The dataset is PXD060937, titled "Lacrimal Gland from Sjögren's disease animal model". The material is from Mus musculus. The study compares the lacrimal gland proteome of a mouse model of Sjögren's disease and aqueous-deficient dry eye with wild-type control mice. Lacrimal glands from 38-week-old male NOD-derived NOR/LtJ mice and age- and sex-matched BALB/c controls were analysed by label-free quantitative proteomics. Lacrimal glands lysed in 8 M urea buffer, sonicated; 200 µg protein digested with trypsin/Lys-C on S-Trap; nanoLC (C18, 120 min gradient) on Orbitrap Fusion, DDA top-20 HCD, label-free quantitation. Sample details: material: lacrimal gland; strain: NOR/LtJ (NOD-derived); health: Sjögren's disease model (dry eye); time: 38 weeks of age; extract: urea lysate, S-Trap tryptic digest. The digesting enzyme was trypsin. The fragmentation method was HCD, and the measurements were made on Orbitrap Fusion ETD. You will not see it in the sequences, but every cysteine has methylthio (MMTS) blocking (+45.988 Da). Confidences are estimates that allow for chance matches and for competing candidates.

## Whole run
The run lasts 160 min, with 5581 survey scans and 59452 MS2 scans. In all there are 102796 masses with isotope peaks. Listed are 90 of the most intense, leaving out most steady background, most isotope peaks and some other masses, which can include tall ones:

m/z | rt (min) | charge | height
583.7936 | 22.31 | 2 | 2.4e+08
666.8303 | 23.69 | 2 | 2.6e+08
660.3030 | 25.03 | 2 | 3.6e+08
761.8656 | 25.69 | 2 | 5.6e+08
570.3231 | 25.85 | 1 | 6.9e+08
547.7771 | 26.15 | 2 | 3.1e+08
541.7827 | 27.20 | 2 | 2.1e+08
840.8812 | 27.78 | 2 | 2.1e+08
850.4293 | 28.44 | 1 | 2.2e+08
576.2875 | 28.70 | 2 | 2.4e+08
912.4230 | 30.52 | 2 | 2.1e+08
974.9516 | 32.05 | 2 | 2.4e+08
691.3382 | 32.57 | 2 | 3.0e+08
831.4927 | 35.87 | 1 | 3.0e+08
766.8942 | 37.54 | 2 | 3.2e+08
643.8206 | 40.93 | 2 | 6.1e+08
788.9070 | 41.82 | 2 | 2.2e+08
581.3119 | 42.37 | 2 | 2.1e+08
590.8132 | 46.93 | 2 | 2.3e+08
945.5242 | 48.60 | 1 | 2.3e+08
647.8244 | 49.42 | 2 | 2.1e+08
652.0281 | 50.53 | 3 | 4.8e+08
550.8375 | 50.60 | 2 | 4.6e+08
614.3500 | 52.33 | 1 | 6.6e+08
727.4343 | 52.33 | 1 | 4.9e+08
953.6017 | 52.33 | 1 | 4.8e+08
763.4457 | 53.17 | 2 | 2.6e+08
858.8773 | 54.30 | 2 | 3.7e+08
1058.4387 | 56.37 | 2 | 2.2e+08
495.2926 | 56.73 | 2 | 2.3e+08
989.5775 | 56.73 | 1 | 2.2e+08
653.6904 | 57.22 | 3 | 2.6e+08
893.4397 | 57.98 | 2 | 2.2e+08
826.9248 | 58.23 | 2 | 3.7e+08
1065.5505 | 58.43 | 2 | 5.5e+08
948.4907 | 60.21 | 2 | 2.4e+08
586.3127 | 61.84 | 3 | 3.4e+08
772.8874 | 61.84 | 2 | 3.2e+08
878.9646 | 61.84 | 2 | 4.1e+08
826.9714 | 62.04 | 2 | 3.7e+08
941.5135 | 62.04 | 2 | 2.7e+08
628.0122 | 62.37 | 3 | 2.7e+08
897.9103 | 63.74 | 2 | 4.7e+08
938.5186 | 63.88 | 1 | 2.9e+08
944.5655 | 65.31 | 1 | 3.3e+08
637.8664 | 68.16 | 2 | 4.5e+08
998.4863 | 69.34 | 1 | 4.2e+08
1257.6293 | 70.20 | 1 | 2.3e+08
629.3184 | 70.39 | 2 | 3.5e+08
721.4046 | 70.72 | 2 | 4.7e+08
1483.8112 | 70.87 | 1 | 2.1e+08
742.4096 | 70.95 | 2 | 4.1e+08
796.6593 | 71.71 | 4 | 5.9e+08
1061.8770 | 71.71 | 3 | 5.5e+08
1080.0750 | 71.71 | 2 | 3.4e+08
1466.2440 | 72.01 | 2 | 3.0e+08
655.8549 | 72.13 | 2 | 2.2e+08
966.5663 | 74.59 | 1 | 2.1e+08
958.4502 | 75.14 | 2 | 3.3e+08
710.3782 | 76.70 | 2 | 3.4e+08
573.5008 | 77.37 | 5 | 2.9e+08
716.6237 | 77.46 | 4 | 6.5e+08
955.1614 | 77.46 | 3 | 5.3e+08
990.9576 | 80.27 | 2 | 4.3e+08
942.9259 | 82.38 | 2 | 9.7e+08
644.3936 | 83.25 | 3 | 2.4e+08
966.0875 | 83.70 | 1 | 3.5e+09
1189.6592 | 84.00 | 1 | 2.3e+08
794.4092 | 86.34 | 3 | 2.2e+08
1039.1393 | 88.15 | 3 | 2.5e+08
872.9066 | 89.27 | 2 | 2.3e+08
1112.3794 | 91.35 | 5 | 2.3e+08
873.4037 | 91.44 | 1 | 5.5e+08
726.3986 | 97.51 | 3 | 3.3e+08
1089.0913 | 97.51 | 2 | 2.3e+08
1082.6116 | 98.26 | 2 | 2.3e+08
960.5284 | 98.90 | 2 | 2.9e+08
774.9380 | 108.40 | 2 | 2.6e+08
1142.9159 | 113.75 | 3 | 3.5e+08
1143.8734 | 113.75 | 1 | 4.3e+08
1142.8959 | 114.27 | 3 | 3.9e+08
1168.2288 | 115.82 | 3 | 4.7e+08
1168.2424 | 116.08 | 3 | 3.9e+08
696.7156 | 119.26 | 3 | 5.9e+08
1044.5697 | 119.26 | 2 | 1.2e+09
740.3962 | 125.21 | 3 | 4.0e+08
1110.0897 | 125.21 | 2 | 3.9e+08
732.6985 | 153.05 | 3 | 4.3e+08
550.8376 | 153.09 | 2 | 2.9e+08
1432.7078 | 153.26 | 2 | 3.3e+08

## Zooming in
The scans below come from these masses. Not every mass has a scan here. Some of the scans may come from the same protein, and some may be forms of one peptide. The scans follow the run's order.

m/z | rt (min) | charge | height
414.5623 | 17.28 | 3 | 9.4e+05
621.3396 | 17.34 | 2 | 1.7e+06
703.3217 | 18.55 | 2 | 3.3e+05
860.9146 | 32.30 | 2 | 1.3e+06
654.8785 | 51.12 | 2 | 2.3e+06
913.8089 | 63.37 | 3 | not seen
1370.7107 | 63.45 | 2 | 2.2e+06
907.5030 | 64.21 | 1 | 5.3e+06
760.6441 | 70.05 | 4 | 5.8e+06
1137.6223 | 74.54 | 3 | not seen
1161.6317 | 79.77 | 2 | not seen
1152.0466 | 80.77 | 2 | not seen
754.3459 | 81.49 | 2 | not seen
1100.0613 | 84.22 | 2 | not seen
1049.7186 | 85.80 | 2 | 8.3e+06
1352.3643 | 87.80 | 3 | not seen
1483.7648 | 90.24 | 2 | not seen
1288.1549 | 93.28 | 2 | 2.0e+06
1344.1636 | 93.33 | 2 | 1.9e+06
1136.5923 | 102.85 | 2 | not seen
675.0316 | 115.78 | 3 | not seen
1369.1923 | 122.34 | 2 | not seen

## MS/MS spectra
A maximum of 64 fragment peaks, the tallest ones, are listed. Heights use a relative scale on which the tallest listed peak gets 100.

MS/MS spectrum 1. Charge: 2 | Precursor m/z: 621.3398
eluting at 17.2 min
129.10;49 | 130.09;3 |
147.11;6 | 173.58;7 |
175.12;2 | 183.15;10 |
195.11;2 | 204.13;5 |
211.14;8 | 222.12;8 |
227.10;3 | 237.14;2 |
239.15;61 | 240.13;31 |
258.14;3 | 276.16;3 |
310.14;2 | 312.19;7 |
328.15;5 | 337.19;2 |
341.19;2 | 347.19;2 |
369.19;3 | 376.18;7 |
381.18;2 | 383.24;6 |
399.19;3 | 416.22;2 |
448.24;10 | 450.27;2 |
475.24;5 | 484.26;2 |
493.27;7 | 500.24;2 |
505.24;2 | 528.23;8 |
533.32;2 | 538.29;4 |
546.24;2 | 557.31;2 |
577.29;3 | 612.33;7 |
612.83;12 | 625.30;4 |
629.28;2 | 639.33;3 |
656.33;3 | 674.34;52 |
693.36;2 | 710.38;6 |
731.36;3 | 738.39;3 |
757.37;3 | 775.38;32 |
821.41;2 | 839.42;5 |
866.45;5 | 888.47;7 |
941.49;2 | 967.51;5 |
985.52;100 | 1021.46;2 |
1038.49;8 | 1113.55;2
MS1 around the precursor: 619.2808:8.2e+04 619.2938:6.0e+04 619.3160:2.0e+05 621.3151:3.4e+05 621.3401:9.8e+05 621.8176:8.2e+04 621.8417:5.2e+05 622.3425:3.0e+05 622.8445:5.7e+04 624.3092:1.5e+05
Interpretation: QKPITPETAEK
Posterior probability: 0.99
Next best: none found
Labelled peaks: {"y1-H2O": 129.10, "y1-NH3": 130.09, "y1": 147.11, "internal-PI-CO": 183.15, "internal-PI": 211.14, "internal-PE": 227.10, "b2-H2O": 239.15, "b2-NH3": 240.13, "y2-H2O": 258.14, "y2": 276.16, "internal-TPE-H2O": 310.14, "internal-PIT": 312.19, "internal-TPE": 328.15, "b3-NH3": 337.19, "y3": 347.19, "internal-PETA": 399.19, "y4": 448.24, "b4-NH3": 450.27, "y9-H2O++": 484.26, "y9++": 493.27, "internal-PETAE": 528.23, "internal-PITPE": 538.29, "y10++": 557.31, "p-NH3++": 612.83, "internal-PITPET": 639.33, "y6-H2O": 656.33, "y6": 674.34, "y7-H2O": 757.37, "y7": 775.38, "y8": 888.47, "y9-H2O": 967.51, "y9": 985.52}
Probable co-eluting peptide: RPDQQLQGDGK/2 at m/z 621.31, with y2 204.13, b3 369.19, b5 625.30, b6 738.39, b7 866.45, b9 1038.49

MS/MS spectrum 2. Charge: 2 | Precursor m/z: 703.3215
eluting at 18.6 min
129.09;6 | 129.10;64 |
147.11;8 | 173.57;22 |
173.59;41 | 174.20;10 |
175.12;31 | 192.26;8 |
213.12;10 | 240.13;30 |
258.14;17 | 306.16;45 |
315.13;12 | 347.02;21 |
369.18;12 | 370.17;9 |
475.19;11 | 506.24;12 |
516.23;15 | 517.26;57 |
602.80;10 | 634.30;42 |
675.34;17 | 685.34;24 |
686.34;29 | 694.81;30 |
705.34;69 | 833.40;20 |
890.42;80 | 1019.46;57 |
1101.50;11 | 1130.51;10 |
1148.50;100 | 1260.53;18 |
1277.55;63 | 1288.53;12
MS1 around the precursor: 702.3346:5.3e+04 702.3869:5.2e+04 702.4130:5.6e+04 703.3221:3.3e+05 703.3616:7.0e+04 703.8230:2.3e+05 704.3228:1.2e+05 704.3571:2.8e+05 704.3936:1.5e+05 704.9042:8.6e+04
Interpretation: KEEEGQAGAAEMR
Posterior probability: 0.99
Next best: none found
Labelled peaks: {"y1": 175.12, "b2-H2O": 240.13, "b2": 258.14, "y2": 306.16, "internal-EGQ": 315.13, "b3-H2O": 369.18, "y4": 506.24, "b4": 516.23, "y6": 634.30, "p-NH3++": 694.81, "y7": 705.34, "y8": 833.40, "y9": 890.42, "y10": 1019.46, "y11": 1148.50, "y12-NH3": 1260.53, "y12": 1277.55}

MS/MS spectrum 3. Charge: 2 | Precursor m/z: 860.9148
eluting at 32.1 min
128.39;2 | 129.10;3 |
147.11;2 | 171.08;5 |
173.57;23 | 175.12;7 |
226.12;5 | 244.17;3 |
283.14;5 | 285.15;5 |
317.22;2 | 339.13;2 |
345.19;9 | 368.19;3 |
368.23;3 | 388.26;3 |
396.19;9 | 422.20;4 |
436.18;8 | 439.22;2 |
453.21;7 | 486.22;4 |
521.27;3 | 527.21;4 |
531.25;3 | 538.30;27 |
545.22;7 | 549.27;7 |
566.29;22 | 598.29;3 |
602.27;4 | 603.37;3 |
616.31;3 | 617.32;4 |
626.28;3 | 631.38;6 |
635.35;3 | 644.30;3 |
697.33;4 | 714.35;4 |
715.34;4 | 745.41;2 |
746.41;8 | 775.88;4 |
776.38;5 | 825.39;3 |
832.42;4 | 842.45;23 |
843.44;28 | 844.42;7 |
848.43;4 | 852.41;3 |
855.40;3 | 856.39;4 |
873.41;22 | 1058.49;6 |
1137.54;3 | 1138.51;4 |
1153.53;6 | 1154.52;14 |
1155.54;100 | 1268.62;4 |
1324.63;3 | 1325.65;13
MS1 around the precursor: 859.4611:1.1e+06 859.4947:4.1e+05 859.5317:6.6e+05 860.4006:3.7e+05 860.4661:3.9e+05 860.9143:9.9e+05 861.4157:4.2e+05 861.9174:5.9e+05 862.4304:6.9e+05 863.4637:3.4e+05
Interpretation: unidentified

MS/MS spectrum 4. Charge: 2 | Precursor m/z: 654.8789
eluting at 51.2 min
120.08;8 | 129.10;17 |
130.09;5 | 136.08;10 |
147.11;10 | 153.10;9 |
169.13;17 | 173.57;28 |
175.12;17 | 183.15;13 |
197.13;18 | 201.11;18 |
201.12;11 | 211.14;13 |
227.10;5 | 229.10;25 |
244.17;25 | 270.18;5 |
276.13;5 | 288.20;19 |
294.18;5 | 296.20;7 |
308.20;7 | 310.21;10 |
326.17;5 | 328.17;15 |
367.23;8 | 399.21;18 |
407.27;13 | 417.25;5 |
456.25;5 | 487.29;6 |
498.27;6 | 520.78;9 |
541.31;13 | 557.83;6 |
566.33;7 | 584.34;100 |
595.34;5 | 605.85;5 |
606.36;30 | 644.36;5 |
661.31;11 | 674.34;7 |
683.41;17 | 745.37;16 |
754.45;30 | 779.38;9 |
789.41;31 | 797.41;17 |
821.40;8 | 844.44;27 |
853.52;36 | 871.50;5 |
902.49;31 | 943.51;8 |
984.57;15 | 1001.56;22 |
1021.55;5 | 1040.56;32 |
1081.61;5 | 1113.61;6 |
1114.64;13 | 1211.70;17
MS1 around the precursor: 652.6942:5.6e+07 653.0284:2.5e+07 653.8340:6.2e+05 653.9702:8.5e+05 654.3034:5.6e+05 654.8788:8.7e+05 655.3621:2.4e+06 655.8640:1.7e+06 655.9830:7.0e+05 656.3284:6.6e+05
Interpretation: PPLVIKEDEIR
Posterior probability: 0.99
Next best: none found
Labelled peaks: {"y1": 175.12, "y2": 288.20, "b3": 308.20, "internal-PLV": 310.21, "b4": 407.27, "y3": 417.25, "y9++": 557.83, "y10++": 606.36, "y5": 661.31, "y6": 789.41, "y7": 902.49, "y8": 1001.56, "b9": 1021.55, "y9": 1114.64, "y10": 1211.70}

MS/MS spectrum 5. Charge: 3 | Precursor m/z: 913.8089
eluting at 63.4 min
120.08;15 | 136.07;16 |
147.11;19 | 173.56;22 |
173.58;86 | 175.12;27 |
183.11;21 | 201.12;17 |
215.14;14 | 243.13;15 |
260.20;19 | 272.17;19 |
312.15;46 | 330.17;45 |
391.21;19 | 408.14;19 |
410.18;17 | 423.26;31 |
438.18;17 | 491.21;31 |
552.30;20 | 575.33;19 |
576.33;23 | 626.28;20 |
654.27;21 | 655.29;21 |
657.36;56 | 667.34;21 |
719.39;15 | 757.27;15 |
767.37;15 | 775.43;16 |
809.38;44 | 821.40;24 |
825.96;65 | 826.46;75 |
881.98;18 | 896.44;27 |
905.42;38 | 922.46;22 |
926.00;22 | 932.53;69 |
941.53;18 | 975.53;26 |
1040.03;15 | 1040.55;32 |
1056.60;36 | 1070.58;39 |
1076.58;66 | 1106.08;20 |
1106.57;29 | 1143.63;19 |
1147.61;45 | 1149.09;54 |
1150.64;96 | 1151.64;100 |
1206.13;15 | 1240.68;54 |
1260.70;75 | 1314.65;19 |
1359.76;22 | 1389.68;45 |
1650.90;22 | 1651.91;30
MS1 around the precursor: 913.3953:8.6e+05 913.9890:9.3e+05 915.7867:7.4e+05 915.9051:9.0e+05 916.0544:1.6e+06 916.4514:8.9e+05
Interpretation: ISEISMEVAEPGHVLAGSPPAHLIER
Posterior probability: 0.99
Next best: none found
Labelled peaks: {"y1": 175.12, "b2-H2O": 183.11, "b2": 201.12, "b3-H2O": 312.15, "b3": 330.17, "internal-PGHV": 391.21, "internal-PGHVLA": 575.33, "y16++": 825.96, "y16++ isotope": 826.46, "y18++": 926.00, "y8": 932.53, "y19++": 975.53, "y10": 1076.58, "y11": 1147.61, "y22++": 1149.09, "y12": 1260.70, "y13": 1359.76, "y16": 1650.90, "y16 isotope": 1651.91}

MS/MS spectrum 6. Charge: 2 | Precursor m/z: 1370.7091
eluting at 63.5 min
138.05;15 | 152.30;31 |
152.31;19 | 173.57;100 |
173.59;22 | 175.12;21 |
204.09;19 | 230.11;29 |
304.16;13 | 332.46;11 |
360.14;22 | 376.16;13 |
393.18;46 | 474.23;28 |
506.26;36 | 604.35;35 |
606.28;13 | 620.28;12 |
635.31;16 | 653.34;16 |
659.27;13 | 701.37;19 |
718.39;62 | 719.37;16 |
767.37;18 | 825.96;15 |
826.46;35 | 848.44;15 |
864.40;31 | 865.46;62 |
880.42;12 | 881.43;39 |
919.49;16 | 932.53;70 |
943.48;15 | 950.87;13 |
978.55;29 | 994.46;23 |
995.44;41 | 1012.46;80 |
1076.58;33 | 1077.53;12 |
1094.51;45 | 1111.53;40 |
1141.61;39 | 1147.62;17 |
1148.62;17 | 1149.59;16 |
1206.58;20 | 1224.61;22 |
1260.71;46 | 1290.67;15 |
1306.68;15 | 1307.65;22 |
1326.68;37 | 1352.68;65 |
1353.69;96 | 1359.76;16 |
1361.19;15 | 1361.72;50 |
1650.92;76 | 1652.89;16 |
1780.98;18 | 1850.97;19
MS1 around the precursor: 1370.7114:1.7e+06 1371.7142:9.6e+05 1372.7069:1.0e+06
Interpretation: ISEISMEVAEPGHVLAGSPPAHLIER picked at isotope +1
Posterior probability: 0.90
Next best: none found
Labelled peaks: {"y1": 175.12, "y2": 304.16, "y16++": 825.96, "y16++ isotope": 826.46, "y8": 932.53, "y10": 1076.58, "y11": 1147.62, "y11 isotope": 1148.62, "y12": 1260.71, "y13": 1359.76, "p-H2O++": 1361.19, "p-NH3++": 1361.72, "y16": 1650.92, "y18": 1850.97}

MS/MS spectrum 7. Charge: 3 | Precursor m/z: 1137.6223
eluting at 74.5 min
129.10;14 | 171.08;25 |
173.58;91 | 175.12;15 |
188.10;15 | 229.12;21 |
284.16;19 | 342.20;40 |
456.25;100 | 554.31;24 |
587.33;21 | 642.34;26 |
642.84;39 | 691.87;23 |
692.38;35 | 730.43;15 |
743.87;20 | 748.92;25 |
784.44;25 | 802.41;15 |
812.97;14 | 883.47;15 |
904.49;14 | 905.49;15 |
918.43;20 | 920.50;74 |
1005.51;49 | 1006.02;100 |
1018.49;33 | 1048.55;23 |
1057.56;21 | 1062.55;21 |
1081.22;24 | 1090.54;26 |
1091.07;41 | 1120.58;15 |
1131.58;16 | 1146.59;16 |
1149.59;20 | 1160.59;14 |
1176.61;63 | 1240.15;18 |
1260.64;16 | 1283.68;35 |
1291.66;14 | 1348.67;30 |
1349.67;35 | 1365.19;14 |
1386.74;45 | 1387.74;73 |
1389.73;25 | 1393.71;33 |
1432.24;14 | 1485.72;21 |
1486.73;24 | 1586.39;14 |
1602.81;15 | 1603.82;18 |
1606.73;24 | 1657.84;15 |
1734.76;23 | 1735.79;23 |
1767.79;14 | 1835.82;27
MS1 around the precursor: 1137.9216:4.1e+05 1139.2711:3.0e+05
Interpretation: KLPPLPSLTSQPHQVLASEPIPFSDLQQVSR picked at isotope +1
Posterior probability: 0.60
Next best: none found
Labelled peaks: {"y1": 175.12, "y6": 730.43, "y10": 1176.61, "y12": 1386.74, "y12 isotope": 1387.74, "y14": 1602.81, "y14 isotope": 1603.82}

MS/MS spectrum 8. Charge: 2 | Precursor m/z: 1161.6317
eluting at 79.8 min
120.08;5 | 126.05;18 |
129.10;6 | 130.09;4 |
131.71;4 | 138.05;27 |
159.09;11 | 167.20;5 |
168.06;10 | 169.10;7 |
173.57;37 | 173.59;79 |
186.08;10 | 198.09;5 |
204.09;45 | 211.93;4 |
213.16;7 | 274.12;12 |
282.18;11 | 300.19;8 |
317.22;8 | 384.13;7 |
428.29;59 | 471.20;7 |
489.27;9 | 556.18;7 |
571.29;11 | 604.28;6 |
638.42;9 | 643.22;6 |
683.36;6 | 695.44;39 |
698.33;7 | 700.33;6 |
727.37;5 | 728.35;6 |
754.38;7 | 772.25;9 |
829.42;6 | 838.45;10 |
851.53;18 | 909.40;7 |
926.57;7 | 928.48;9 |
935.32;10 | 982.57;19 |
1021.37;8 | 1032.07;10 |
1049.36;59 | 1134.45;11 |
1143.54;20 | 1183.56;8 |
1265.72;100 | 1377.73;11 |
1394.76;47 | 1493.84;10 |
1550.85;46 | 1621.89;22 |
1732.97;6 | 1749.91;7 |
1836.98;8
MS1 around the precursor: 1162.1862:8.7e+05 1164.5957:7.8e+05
Interpretation: IVSWSQAGVEPSVMGVGPIPAIK
Posterior probability: 0.99
Next best: none found
Labelled peaks: {"y1-H2O": 129.10, "y1-NH3": 130.09, "immonium W": 159.09, "internal-PA": 169.10, "b2": 213.16, "internal-SW": 274.12, "b3-H2O": 282.18, "b3": 300.19, "y4": 428.29, "internal-PSVMGV": 571.29, "y6": 638.42, "y7": 695.44, "b7-H2O": 754.38, "b8": 829.42, "y9": 851.53, "b9": 928.48, "y10": 982.57, "y13": 1265.72, "y14-NH3": 1377.73, "y14": 1394.76, "y15": 1493.84, "y16": 1550.85, "y17": 1621.89, "y19": 1836.98}

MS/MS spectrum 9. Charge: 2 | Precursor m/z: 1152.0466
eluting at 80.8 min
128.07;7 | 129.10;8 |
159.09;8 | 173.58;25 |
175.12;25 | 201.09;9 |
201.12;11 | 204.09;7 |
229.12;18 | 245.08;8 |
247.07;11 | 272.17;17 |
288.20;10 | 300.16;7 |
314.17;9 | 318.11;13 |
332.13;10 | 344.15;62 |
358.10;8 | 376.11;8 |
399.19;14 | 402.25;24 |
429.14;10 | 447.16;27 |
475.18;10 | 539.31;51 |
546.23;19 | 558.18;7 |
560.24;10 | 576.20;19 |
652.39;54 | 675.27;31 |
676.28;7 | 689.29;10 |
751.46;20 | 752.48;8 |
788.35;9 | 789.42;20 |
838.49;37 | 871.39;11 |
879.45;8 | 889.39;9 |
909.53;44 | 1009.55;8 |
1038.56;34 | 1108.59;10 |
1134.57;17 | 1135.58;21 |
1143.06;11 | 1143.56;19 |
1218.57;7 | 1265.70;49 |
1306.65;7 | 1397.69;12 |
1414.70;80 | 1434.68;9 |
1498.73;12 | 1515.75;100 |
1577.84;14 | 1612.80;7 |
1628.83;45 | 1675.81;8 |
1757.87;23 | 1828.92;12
Interpretation: VEDMAELTCLNEASVLHNLR
Posterior probability: 0.99
Next best: none found
Labelled peaks: {"y1": 175.12, "internal-AE": 201.09, "a2": 201.12, "b2": 229.12, "internal-ED": 245.08, "internal-DM": 247.07, "y2": 288.20, "internal-AEL": 314.17, "internal-DMA": 318.11, "internal-MAE": 332.13, "b3": 344.15, "y3": 402.25, "internal-EDMA": 447.16, "b4": 475.18, "y4": 539.31, "b5": 546.23, "y5": 652.39, "b6": 675.27, "y6": 751.46, "b7": 788.35, "y7": 838.49, "b8-H2O": 871.39, "y15++": 879.45, "b8": 889.39, "y8": 909.53, "y9": 1038.56, "y10-NH3": 1135.58, "y11": 1265.70, "y12-NH3": 1397.69, "y12": 1414.70, "y13-NH3": 1498.73, "y13": 1515.75, "y14": 1628.83, "y15": 1757.87, "y16": 1828.92}

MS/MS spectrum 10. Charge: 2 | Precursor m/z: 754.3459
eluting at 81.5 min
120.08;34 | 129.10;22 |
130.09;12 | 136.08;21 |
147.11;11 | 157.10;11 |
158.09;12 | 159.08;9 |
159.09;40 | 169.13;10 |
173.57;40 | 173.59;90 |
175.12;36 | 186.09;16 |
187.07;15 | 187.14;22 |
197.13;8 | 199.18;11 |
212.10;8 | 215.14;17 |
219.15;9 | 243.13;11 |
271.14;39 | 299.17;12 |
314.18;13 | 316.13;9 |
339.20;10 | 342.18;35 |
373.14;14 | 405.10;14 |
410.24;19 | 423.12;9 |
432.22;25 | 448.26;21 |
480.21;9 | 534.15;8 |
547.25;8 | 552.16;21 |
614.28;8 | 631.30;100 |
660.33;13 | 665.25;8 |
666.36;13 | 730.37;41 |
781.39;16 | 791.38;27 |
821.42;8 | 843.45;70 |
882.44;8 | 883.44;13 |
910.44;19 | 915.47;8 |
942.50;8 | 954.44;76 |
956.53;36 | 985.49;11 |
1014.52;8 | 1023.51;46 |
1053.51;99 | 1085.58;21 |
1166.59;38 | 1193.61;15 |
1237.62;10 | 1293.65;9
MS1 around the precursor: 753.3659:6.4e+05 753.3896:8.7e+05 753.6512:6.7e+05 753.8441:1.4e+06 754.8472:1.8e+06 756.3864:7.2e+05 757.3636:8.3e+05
Interpretation: CSWEILVPNMNR
Posterior probability: 0.99
Next best: none found
Labelled peaks: {"y1-NH3": 158.09, "immonium W": 159.09, "y1": 175.12, "b3-H2O": 405.10, "b3": 423.12, "b4-H2O": 534.15, "b4": 552.16, "y5-NH3": 614.28, "y5": 631.30, "b5": 665.25, "y6": 730.37, "y7": 843.45, "y8": 956.53, "y9": 1085.58}
Probable co-eluting peptide: GVNAIVYMIDAADR/2 at m/z 754.38, with b2 157.10, b3 271.14, b4 342.18, y4 432.22, y5 547.25, y6 660.33, y7 791.38, y8 954.44, y9 1053.51, y10 1166.59

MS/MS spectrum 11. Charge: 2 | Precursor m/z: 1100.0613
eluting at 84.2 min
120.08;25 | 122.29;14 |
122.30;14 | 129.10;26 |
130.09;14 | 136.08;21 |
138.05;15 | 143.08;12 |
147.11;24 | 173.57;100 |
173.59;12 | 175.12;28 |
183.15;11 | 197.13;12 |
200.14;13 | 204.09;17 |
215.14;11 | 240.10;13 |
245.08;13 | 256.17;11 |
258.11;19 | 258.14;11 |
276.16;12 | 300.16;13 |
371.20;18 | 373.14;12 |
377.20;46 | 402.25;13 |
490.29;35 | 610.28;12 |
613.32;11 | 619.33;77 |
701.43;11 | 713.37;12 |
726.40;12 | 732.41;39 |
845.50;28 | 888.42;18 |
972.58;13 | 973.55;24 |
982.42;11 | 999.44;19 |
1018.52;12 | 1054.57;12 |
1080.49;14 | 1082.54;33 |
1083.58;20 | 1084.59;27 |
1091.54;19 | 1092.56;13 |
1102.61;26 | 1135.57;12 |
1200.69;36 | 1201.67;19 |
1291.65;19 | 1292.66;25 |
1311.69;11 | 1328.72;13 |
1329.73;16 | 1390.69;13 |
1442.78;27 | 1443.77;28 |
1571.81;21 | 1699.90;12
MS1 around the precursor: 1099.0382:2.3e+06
Interpretation: AALDEQENQVQQLIELTEK
Posterior probability: 0.99
Next best: none found
Labelled peaks: {"y1-H2O": 129.10, "y1-NH3": 130.09, "b2": 143.08, "y1": 147.11, "internal-LT-H2O": 197.13, "internal-LT": 215.14, "internal-EQ-H2O": 240.10, "internal-DE": 245.08, "b3": 256.17, "internal-EQ": 258.11, "y2-H2O": 258.14, "y2": 276.16, "internal-ALD": 300.16, "b4": 371.20, "internal-DEQ": 373.14, "y3": 377.20, "y4": 490.29, "b6-H2O": 610.28, "y5": 619.33, "y12-NH3++": 713.37, "y6": 732.41, "y7": 845.50, "y8": 973.55, "b9-NH3": 982.42, "b9": 999.44, "b10-H2O": 1080.49, "y9-NH3": 1084.59, "p-NH3++": 1091.54, "y10": 1200.69, "y11-NH3": 1311.69, "y11": 1328.72, "y11 isotope": 1329.73, "y12": 1442.78, "y13": 1571.81, "y14": 1699.90}

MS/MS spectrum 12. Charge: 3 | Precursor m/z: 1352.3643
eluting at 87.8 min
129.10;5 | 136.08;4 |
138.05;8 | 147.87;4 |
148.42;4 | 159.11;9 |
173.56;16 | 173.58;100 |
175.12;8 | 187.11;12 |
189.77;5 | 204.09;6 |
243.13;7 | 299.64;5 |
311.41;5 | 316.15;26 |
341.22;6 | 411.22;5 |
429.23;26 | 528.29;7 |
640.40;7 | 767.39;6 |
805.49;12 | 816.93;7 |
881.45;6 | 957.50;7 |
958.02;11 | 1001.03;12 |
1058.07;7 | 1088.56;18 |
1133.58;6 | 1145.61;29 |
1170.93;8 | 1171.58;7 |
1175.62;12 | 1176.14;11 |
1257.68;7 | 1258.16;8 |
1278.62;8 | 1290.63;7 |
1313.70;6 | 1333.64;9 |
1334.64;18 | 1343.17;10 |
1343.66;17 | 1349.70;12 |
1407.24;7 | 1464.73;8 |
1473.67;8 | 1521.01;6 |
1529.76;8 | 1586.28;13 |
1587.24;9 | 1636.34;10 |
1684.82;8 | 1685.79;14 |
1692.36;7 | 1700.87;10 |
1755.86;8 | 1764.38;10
Interpretation: SVELVQQVDEDDAIYHVISPALSGN[+0.9840]TKPQDFVILASR
Posterior probability: 0.35
Next best: SVELVQQVDEDDAIYHVISPALSGNTKPQDFVILASR picked at isotope +1 - 0.10
Labelled peaks, assuming the first: {"immonium Y": 136.08, "a2": 159.11, "y1": 175.12, "b2": 187.11, "b3": 316.15, "internal-LVQ": 341.22, "b4-H2O": 411.22, "b4": 429.23, "b5": 528.29, "y6-H2O": 640.40, "b7-NH3": 767.39, "y7": 805.49, "y18++": 958.02, "y20++": 1058.07, "y10": 1145.61, "y22++": 1176.14, "y23++": 1257.68, "y25++": 1349.70, "y26++": 1407.24, "y27++": 1464.73, "y30++": 1636.34, "y32-NH3++": 1755.86, "y32++": 1764.38}

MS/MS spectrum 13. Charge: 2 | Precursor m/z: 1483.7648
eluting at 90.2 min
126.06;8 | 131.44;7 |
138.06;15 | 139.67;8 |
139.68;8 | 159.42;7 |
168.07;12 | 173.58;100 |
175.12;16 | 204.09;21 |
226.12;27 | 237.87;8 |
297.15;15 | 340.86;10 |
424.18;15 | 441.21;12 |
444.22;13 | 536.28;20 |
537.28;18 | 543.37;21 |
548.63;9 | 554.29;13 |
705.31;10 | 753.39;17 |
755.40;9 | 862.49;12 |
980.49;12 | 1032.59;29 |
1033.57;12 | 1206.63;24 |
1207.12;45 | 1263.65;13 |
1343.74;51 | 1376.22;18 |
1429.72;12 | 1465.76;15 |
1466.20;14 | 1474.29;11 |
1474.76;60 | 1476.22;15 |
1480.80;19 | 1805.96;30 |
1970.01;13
Interpretation: QSPQLPQAFYPVEHPVDVAFGDILAAR picked at isotope +1
Posterior probability: 0.85
Next best: none found
Labelled peaks: {"y1": 175.12, "internal-PQ": 226.12, "b4-NH3": 424.18, "b4": 441.21, "internal-PQAF": 444.22, "b5-H2O": 536.28, "b5-NH3": 537.28, "y5": 543.37, "b5": 554.29, "y8": 862.49, "b9-NH3": 980.49, "y10": 1032.59, "y22++": 1206.63, "y22++ isotope": 1207.12, "y13": 1343.74, "p-NH3++": 1474.76, "y14": 1480.80, "y17": 1805.96}

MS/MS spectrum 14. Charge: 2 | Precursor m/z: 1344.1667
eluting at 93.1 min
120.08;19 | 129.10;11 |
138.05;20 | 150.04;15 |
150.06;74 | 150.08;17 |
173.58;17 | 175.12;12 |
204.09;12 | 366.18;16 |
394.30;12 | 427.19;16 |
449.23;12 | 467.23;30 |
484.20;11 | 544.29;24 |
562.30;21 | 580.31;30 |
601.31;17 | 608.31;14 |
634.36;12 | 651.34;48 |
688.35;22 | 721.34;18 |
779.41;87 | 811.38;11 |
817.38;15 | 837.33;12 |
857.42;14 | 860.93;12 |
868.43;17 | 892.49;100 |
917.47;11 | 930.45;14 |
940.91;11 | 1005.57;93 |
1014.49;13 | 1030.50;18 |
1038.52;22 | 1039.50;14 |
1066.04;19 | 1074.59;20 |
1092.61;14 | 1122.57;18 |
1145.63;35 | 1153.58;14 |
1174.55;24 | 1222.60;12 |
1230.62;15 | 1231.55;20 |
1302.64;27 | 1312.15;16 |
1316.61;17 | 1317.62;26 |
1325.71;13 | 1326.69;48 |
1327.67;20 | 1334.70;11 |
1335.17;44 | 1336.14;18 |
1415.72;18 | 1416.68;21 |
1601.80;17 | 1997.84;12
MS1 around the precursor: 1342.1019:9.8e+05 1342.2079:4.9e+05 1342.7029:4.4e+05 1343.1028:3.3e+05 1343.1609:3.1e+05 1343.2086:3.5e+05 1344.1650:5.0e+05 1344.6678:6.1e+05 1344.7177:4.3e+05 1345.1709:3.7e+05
Interpretation: EDLSLGLETQWLKDELESGPNWK
Posterior probability: 0.45
Next best: EDISLGLETQWLKDELESGPNWK - 0.45
Labelled peaks, assuming the first: {"y1-H2O": 129.10, "b4-H2O": 427.19, "y4": 544.29, "y5": 601.31, "y6": 688.35, "y7": 817.38, "b8": 857.42, "y8": 930.45, "y10": 1174.55, "y11": 1302.64, "p-H2O++": 1335.17, "y12": 1415.72, "y13": 1601.80}

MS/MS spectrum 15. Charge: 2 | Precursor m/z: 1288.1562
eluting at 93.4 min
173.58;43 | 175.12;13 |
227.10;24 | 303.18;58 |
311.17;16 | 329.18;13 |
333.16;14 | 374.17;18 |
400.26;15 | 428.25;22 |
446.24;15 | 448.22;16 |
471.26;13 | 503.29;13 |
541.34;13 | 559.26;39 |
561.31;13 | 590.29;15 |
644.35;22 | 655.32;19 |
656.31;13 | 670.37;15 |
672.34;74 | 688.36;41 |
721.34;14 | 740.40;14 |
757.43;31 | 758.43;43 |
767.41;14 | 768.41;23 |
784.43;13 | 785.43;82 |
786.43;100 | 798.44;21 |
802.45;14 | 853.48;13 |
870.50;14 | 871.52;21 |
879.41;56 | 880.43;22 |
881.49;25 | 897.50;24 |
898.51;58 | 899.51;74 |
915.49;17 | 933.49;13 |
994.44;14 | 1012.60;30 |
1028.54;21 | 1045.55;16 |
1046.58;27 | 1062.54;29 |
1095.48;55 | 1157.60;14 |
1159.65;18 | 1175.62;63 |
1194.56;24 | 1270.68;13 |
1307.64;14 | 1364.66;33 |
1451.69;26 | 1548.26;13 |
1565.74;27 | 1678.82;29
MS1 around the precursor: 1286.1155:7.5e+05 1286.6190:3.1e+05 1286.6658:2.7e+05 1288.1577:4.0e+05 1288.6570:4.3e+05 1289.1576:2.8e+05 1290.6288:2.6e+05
Interpretation: LTNVLEQVLNSGLVTDGTMATDQR
Posterior probability: 0.99
Next best: none found
Labelled peaks: {"y1": 175.12, "y2": 303.18, "b3-H2O": 311.17, "b3": 329.18, "a4": 400.26, "b4": 428.25, "b5": 541.34, "y5": 590.29, "b6": 670.37, "y6": 721.34, "b7": 798.44, "y8": 879.41, "y17-H2O++": 880.43, "b8": 897.50, "y9": 994.44, "y10": 1095.48, "y11": 1194.56, "y12": 1307.64, "y13": 1364.66, "y14": 1451.69, "y15": 1565.74, "y16": 1678.82}

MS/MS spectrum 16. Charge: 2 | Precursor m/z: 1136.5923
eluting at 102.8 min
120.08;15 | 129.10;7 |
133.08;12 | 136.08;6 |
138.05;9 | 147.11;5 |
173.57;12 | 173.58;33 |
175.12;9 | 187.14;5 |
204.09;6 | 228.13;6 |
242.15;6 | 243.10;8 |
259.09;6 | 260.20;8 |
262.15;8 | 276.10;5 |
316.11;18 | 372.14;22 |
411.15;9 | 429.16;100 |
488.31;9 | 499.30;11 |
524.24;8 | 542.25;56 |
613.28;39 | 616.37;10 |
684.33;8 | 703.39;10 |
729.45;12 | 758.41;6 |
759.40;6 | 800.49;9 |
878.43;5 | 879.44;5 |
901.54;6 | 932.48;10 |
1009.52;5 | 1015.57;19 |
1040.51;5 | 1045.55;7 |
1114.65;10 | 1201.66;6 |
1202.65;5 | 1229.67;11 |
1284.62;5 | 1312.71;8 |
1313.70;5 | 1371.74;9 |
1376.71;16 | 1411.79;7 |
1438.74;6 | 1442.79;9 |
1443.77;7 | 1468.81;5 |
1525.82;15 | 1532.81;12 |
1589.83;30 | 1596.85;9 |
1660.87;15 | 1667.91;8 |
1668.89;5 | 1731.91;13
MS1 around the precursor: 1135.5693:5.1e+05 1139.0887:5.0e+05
Interpretation: GAM[+15.9949]LVQDVAGDVLNAVGFPLNR
Posterior probability: 0.90
Next best: none found
Labelled peaks: {"immonium F": 120.08, "y1": 175.12, "b3": 276.10, "y4": 499.30, "y6": 703.39, "y13": 1371.74}

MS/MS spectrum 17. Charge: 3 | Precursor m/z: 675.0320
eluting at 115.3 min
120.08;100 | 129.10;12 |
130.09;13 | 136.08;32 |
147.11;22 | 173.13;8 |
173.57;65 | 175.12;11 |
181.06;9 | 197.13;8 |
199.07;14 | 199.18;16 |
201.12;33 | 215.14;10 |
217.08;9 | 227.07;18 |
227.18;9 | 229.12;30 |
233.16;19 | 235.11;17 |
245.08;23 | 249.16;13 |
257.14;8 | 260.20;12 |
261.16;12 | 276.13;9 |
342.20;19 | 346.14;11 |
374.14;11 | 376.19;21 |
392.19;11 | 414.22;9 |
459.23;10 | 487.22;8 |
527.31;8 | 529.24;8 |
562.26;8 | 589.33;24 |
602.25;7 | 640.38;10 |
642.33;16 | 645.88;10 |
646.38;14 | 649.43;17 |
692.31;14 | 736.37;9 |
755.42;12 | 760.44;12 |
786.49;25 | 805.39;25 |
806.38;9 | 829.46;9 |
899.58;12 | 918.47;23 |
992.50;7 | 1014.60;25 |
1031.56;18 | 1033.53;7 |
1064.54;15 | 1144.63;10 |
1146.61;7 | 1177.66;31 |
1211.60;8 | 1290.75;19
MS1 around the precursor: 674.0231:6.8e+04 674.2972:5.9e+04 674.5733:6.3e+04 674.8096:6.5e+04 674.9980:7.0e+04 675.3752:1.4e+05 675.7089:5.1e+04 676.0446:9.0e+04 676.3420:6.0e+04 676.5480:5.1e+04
Interpretation: EDFLDILYDIHYILIK
Posterior probability: 0.99
Next best: none found
Labelled peaks: {"immonium F": 120.08, "y1-H2O": 129.10, "y1-NH3": 130.09, "immonium Y": 136.08, "y1": 147.11, "a2": 217.08, "b2-H2O": 227.07, "b2": 245.08, "y2": 260.20, "internal-LDI": 342.20, "b3-H2O": 374.14, "internal-DFL": 376.19, "internal-LYD": 392.19, "b4-H2O": 487.22, "internal-YDIH": 529.24, "y9++": 589.33, "y10++": 645.88, "y10++ isotope": 646.38, "y5": 649.43, "y6": 786.49, "y7": 899.58, "y8": 1014.60, "y9": 1177.66, "y10": 1290.75}

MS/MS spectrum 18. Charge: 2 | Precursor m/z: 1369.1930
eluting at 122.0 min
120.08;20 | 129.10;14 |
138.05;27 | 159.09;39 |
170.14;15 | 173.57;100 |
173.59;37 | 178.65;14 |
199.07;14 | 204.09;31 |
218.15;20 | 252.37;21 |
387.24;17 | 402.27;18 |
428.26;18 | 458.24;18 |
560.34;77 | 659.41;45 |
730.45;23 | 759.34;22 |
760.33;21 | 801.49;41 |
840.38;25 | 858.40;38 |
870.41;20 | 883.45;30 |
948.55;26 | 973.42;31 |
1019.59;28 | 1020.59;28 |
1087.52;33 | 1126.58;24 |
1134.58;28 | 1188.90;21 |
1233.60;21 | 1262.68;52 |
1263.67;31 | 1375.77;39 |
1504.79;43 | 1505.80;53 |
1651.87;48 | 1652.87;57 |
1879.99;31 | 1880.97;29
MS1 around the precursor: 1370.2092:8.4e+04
Interpretation: AGWSLEDVDLFEINEAFAAVSAAIAK
Posterior probability: 0.99
Next best: none found
Labelled peaks: {"immonium F": 120.08, "y1-H2O": 129.10, "immonium W": 159.09, "y2": 218.15, "y4": 402.27, "y6": 560.34, "y7": 659.41, "y8": 730.45, "b7": 759.34, "y9": 801.49, "b8-H2O": 840.38, "b8": 858.40, "y10": 948.55, "b9": 973.42, "y11": 1019.59, "b11": 1233.60, "y13": 1262.68, "y14": 1375.77, "y15": 1504.79, "y15 isotope": 1505.80, "y16": 1651.87, "y16 isotope": 1652.87, "y18": 1879.99}

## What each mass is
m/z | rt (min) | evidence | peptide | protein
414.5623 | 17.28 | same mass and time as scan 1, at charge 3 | QKPITPETAEK | Cdc42
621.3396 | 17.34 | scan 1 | QKPITPETAEK | Cdc42
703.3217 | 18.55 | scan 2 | KEEEGQAGAAEMR | Cdk5rap3
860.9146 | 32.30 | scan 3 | unlabelled | -
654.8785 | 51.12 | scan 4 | PPLVIKEDEIR | Oat
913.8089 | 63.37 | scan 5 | ISEISMEVAEPGHVLAGSPPAHLIER | Lama2
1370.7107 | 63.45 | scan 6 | ISEISMEVAEPGHVLAGSPPAHLIER picked at isotope +1 | Lama2
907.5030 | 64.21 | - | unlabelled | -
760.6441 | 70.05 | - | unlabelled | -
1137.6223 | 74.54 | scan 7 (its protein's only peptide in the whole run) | KLPPLPSLTSQPHQVLASEPIPFSDLQQVSR picked at isotope +1 (uncertain) | Lamtor1, if the peptide is right (rests on one peptide)
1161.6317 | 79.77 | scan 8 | IVSWSQAGVEPSVMGVGPIPAIK | Acat2
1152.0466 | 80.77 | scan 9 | VEDMAELTCLNEASVLHNLR | Myh11
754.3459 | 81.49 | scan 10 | CSWEILVPNMNR | Dmbt1
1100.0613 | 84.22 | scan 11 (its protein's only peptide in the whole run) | AALDEQENQVQQLIELTEK | Gimap9 (rests on one peptide)
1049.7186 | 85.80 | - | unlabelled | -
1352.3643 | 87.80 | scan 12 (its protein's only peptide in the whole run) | SVELVQQVDEDDAIYHVISPALSGN[+0.9840]TKPQDFVILASR (only a guess) | Acot11, if the peptide is right (rests on one peptide)
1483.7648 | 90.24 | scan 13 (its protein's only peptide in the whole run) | QSPQLPQAFYPVEHPVDVAFGDILAAR picked at isotope +1 | Pam (rests on one peptide)
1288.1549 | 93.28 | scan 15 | LTNVLEQVLNSGLVTDGTMATDQR | D2hgdh
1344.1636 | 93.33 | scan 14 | EDLSLGLETQWLKDELESGPNWK (I or L uncertain) | Icam1
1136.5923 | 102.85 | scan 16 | GAM[+15.9949]LVQDVAGDVLNAVGFPLNR | Uncharacterized protein (Q9D927)
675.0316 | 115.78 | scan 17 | EDFLDILYDIHYILIK | Lama2
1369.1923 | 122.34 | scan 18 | AGWSLEDVDLFEINEAFAAVSAAIAK | Acat2

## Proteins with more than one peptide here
- Scans 5, 6 and 17: 2 peptides of Laminin subunit alpha-2 (Lama2, Q60675). These scans cover residues 1323-1338 and 1350-1375 of its 3118 residues.
- Scans 8 and 18: 2 peptides of Acetyl-CoA acetyltransferase, cytosolic (Acat2, Q8CAY6). These scans cover residues 280-302 and 308-333 of its 397 residues.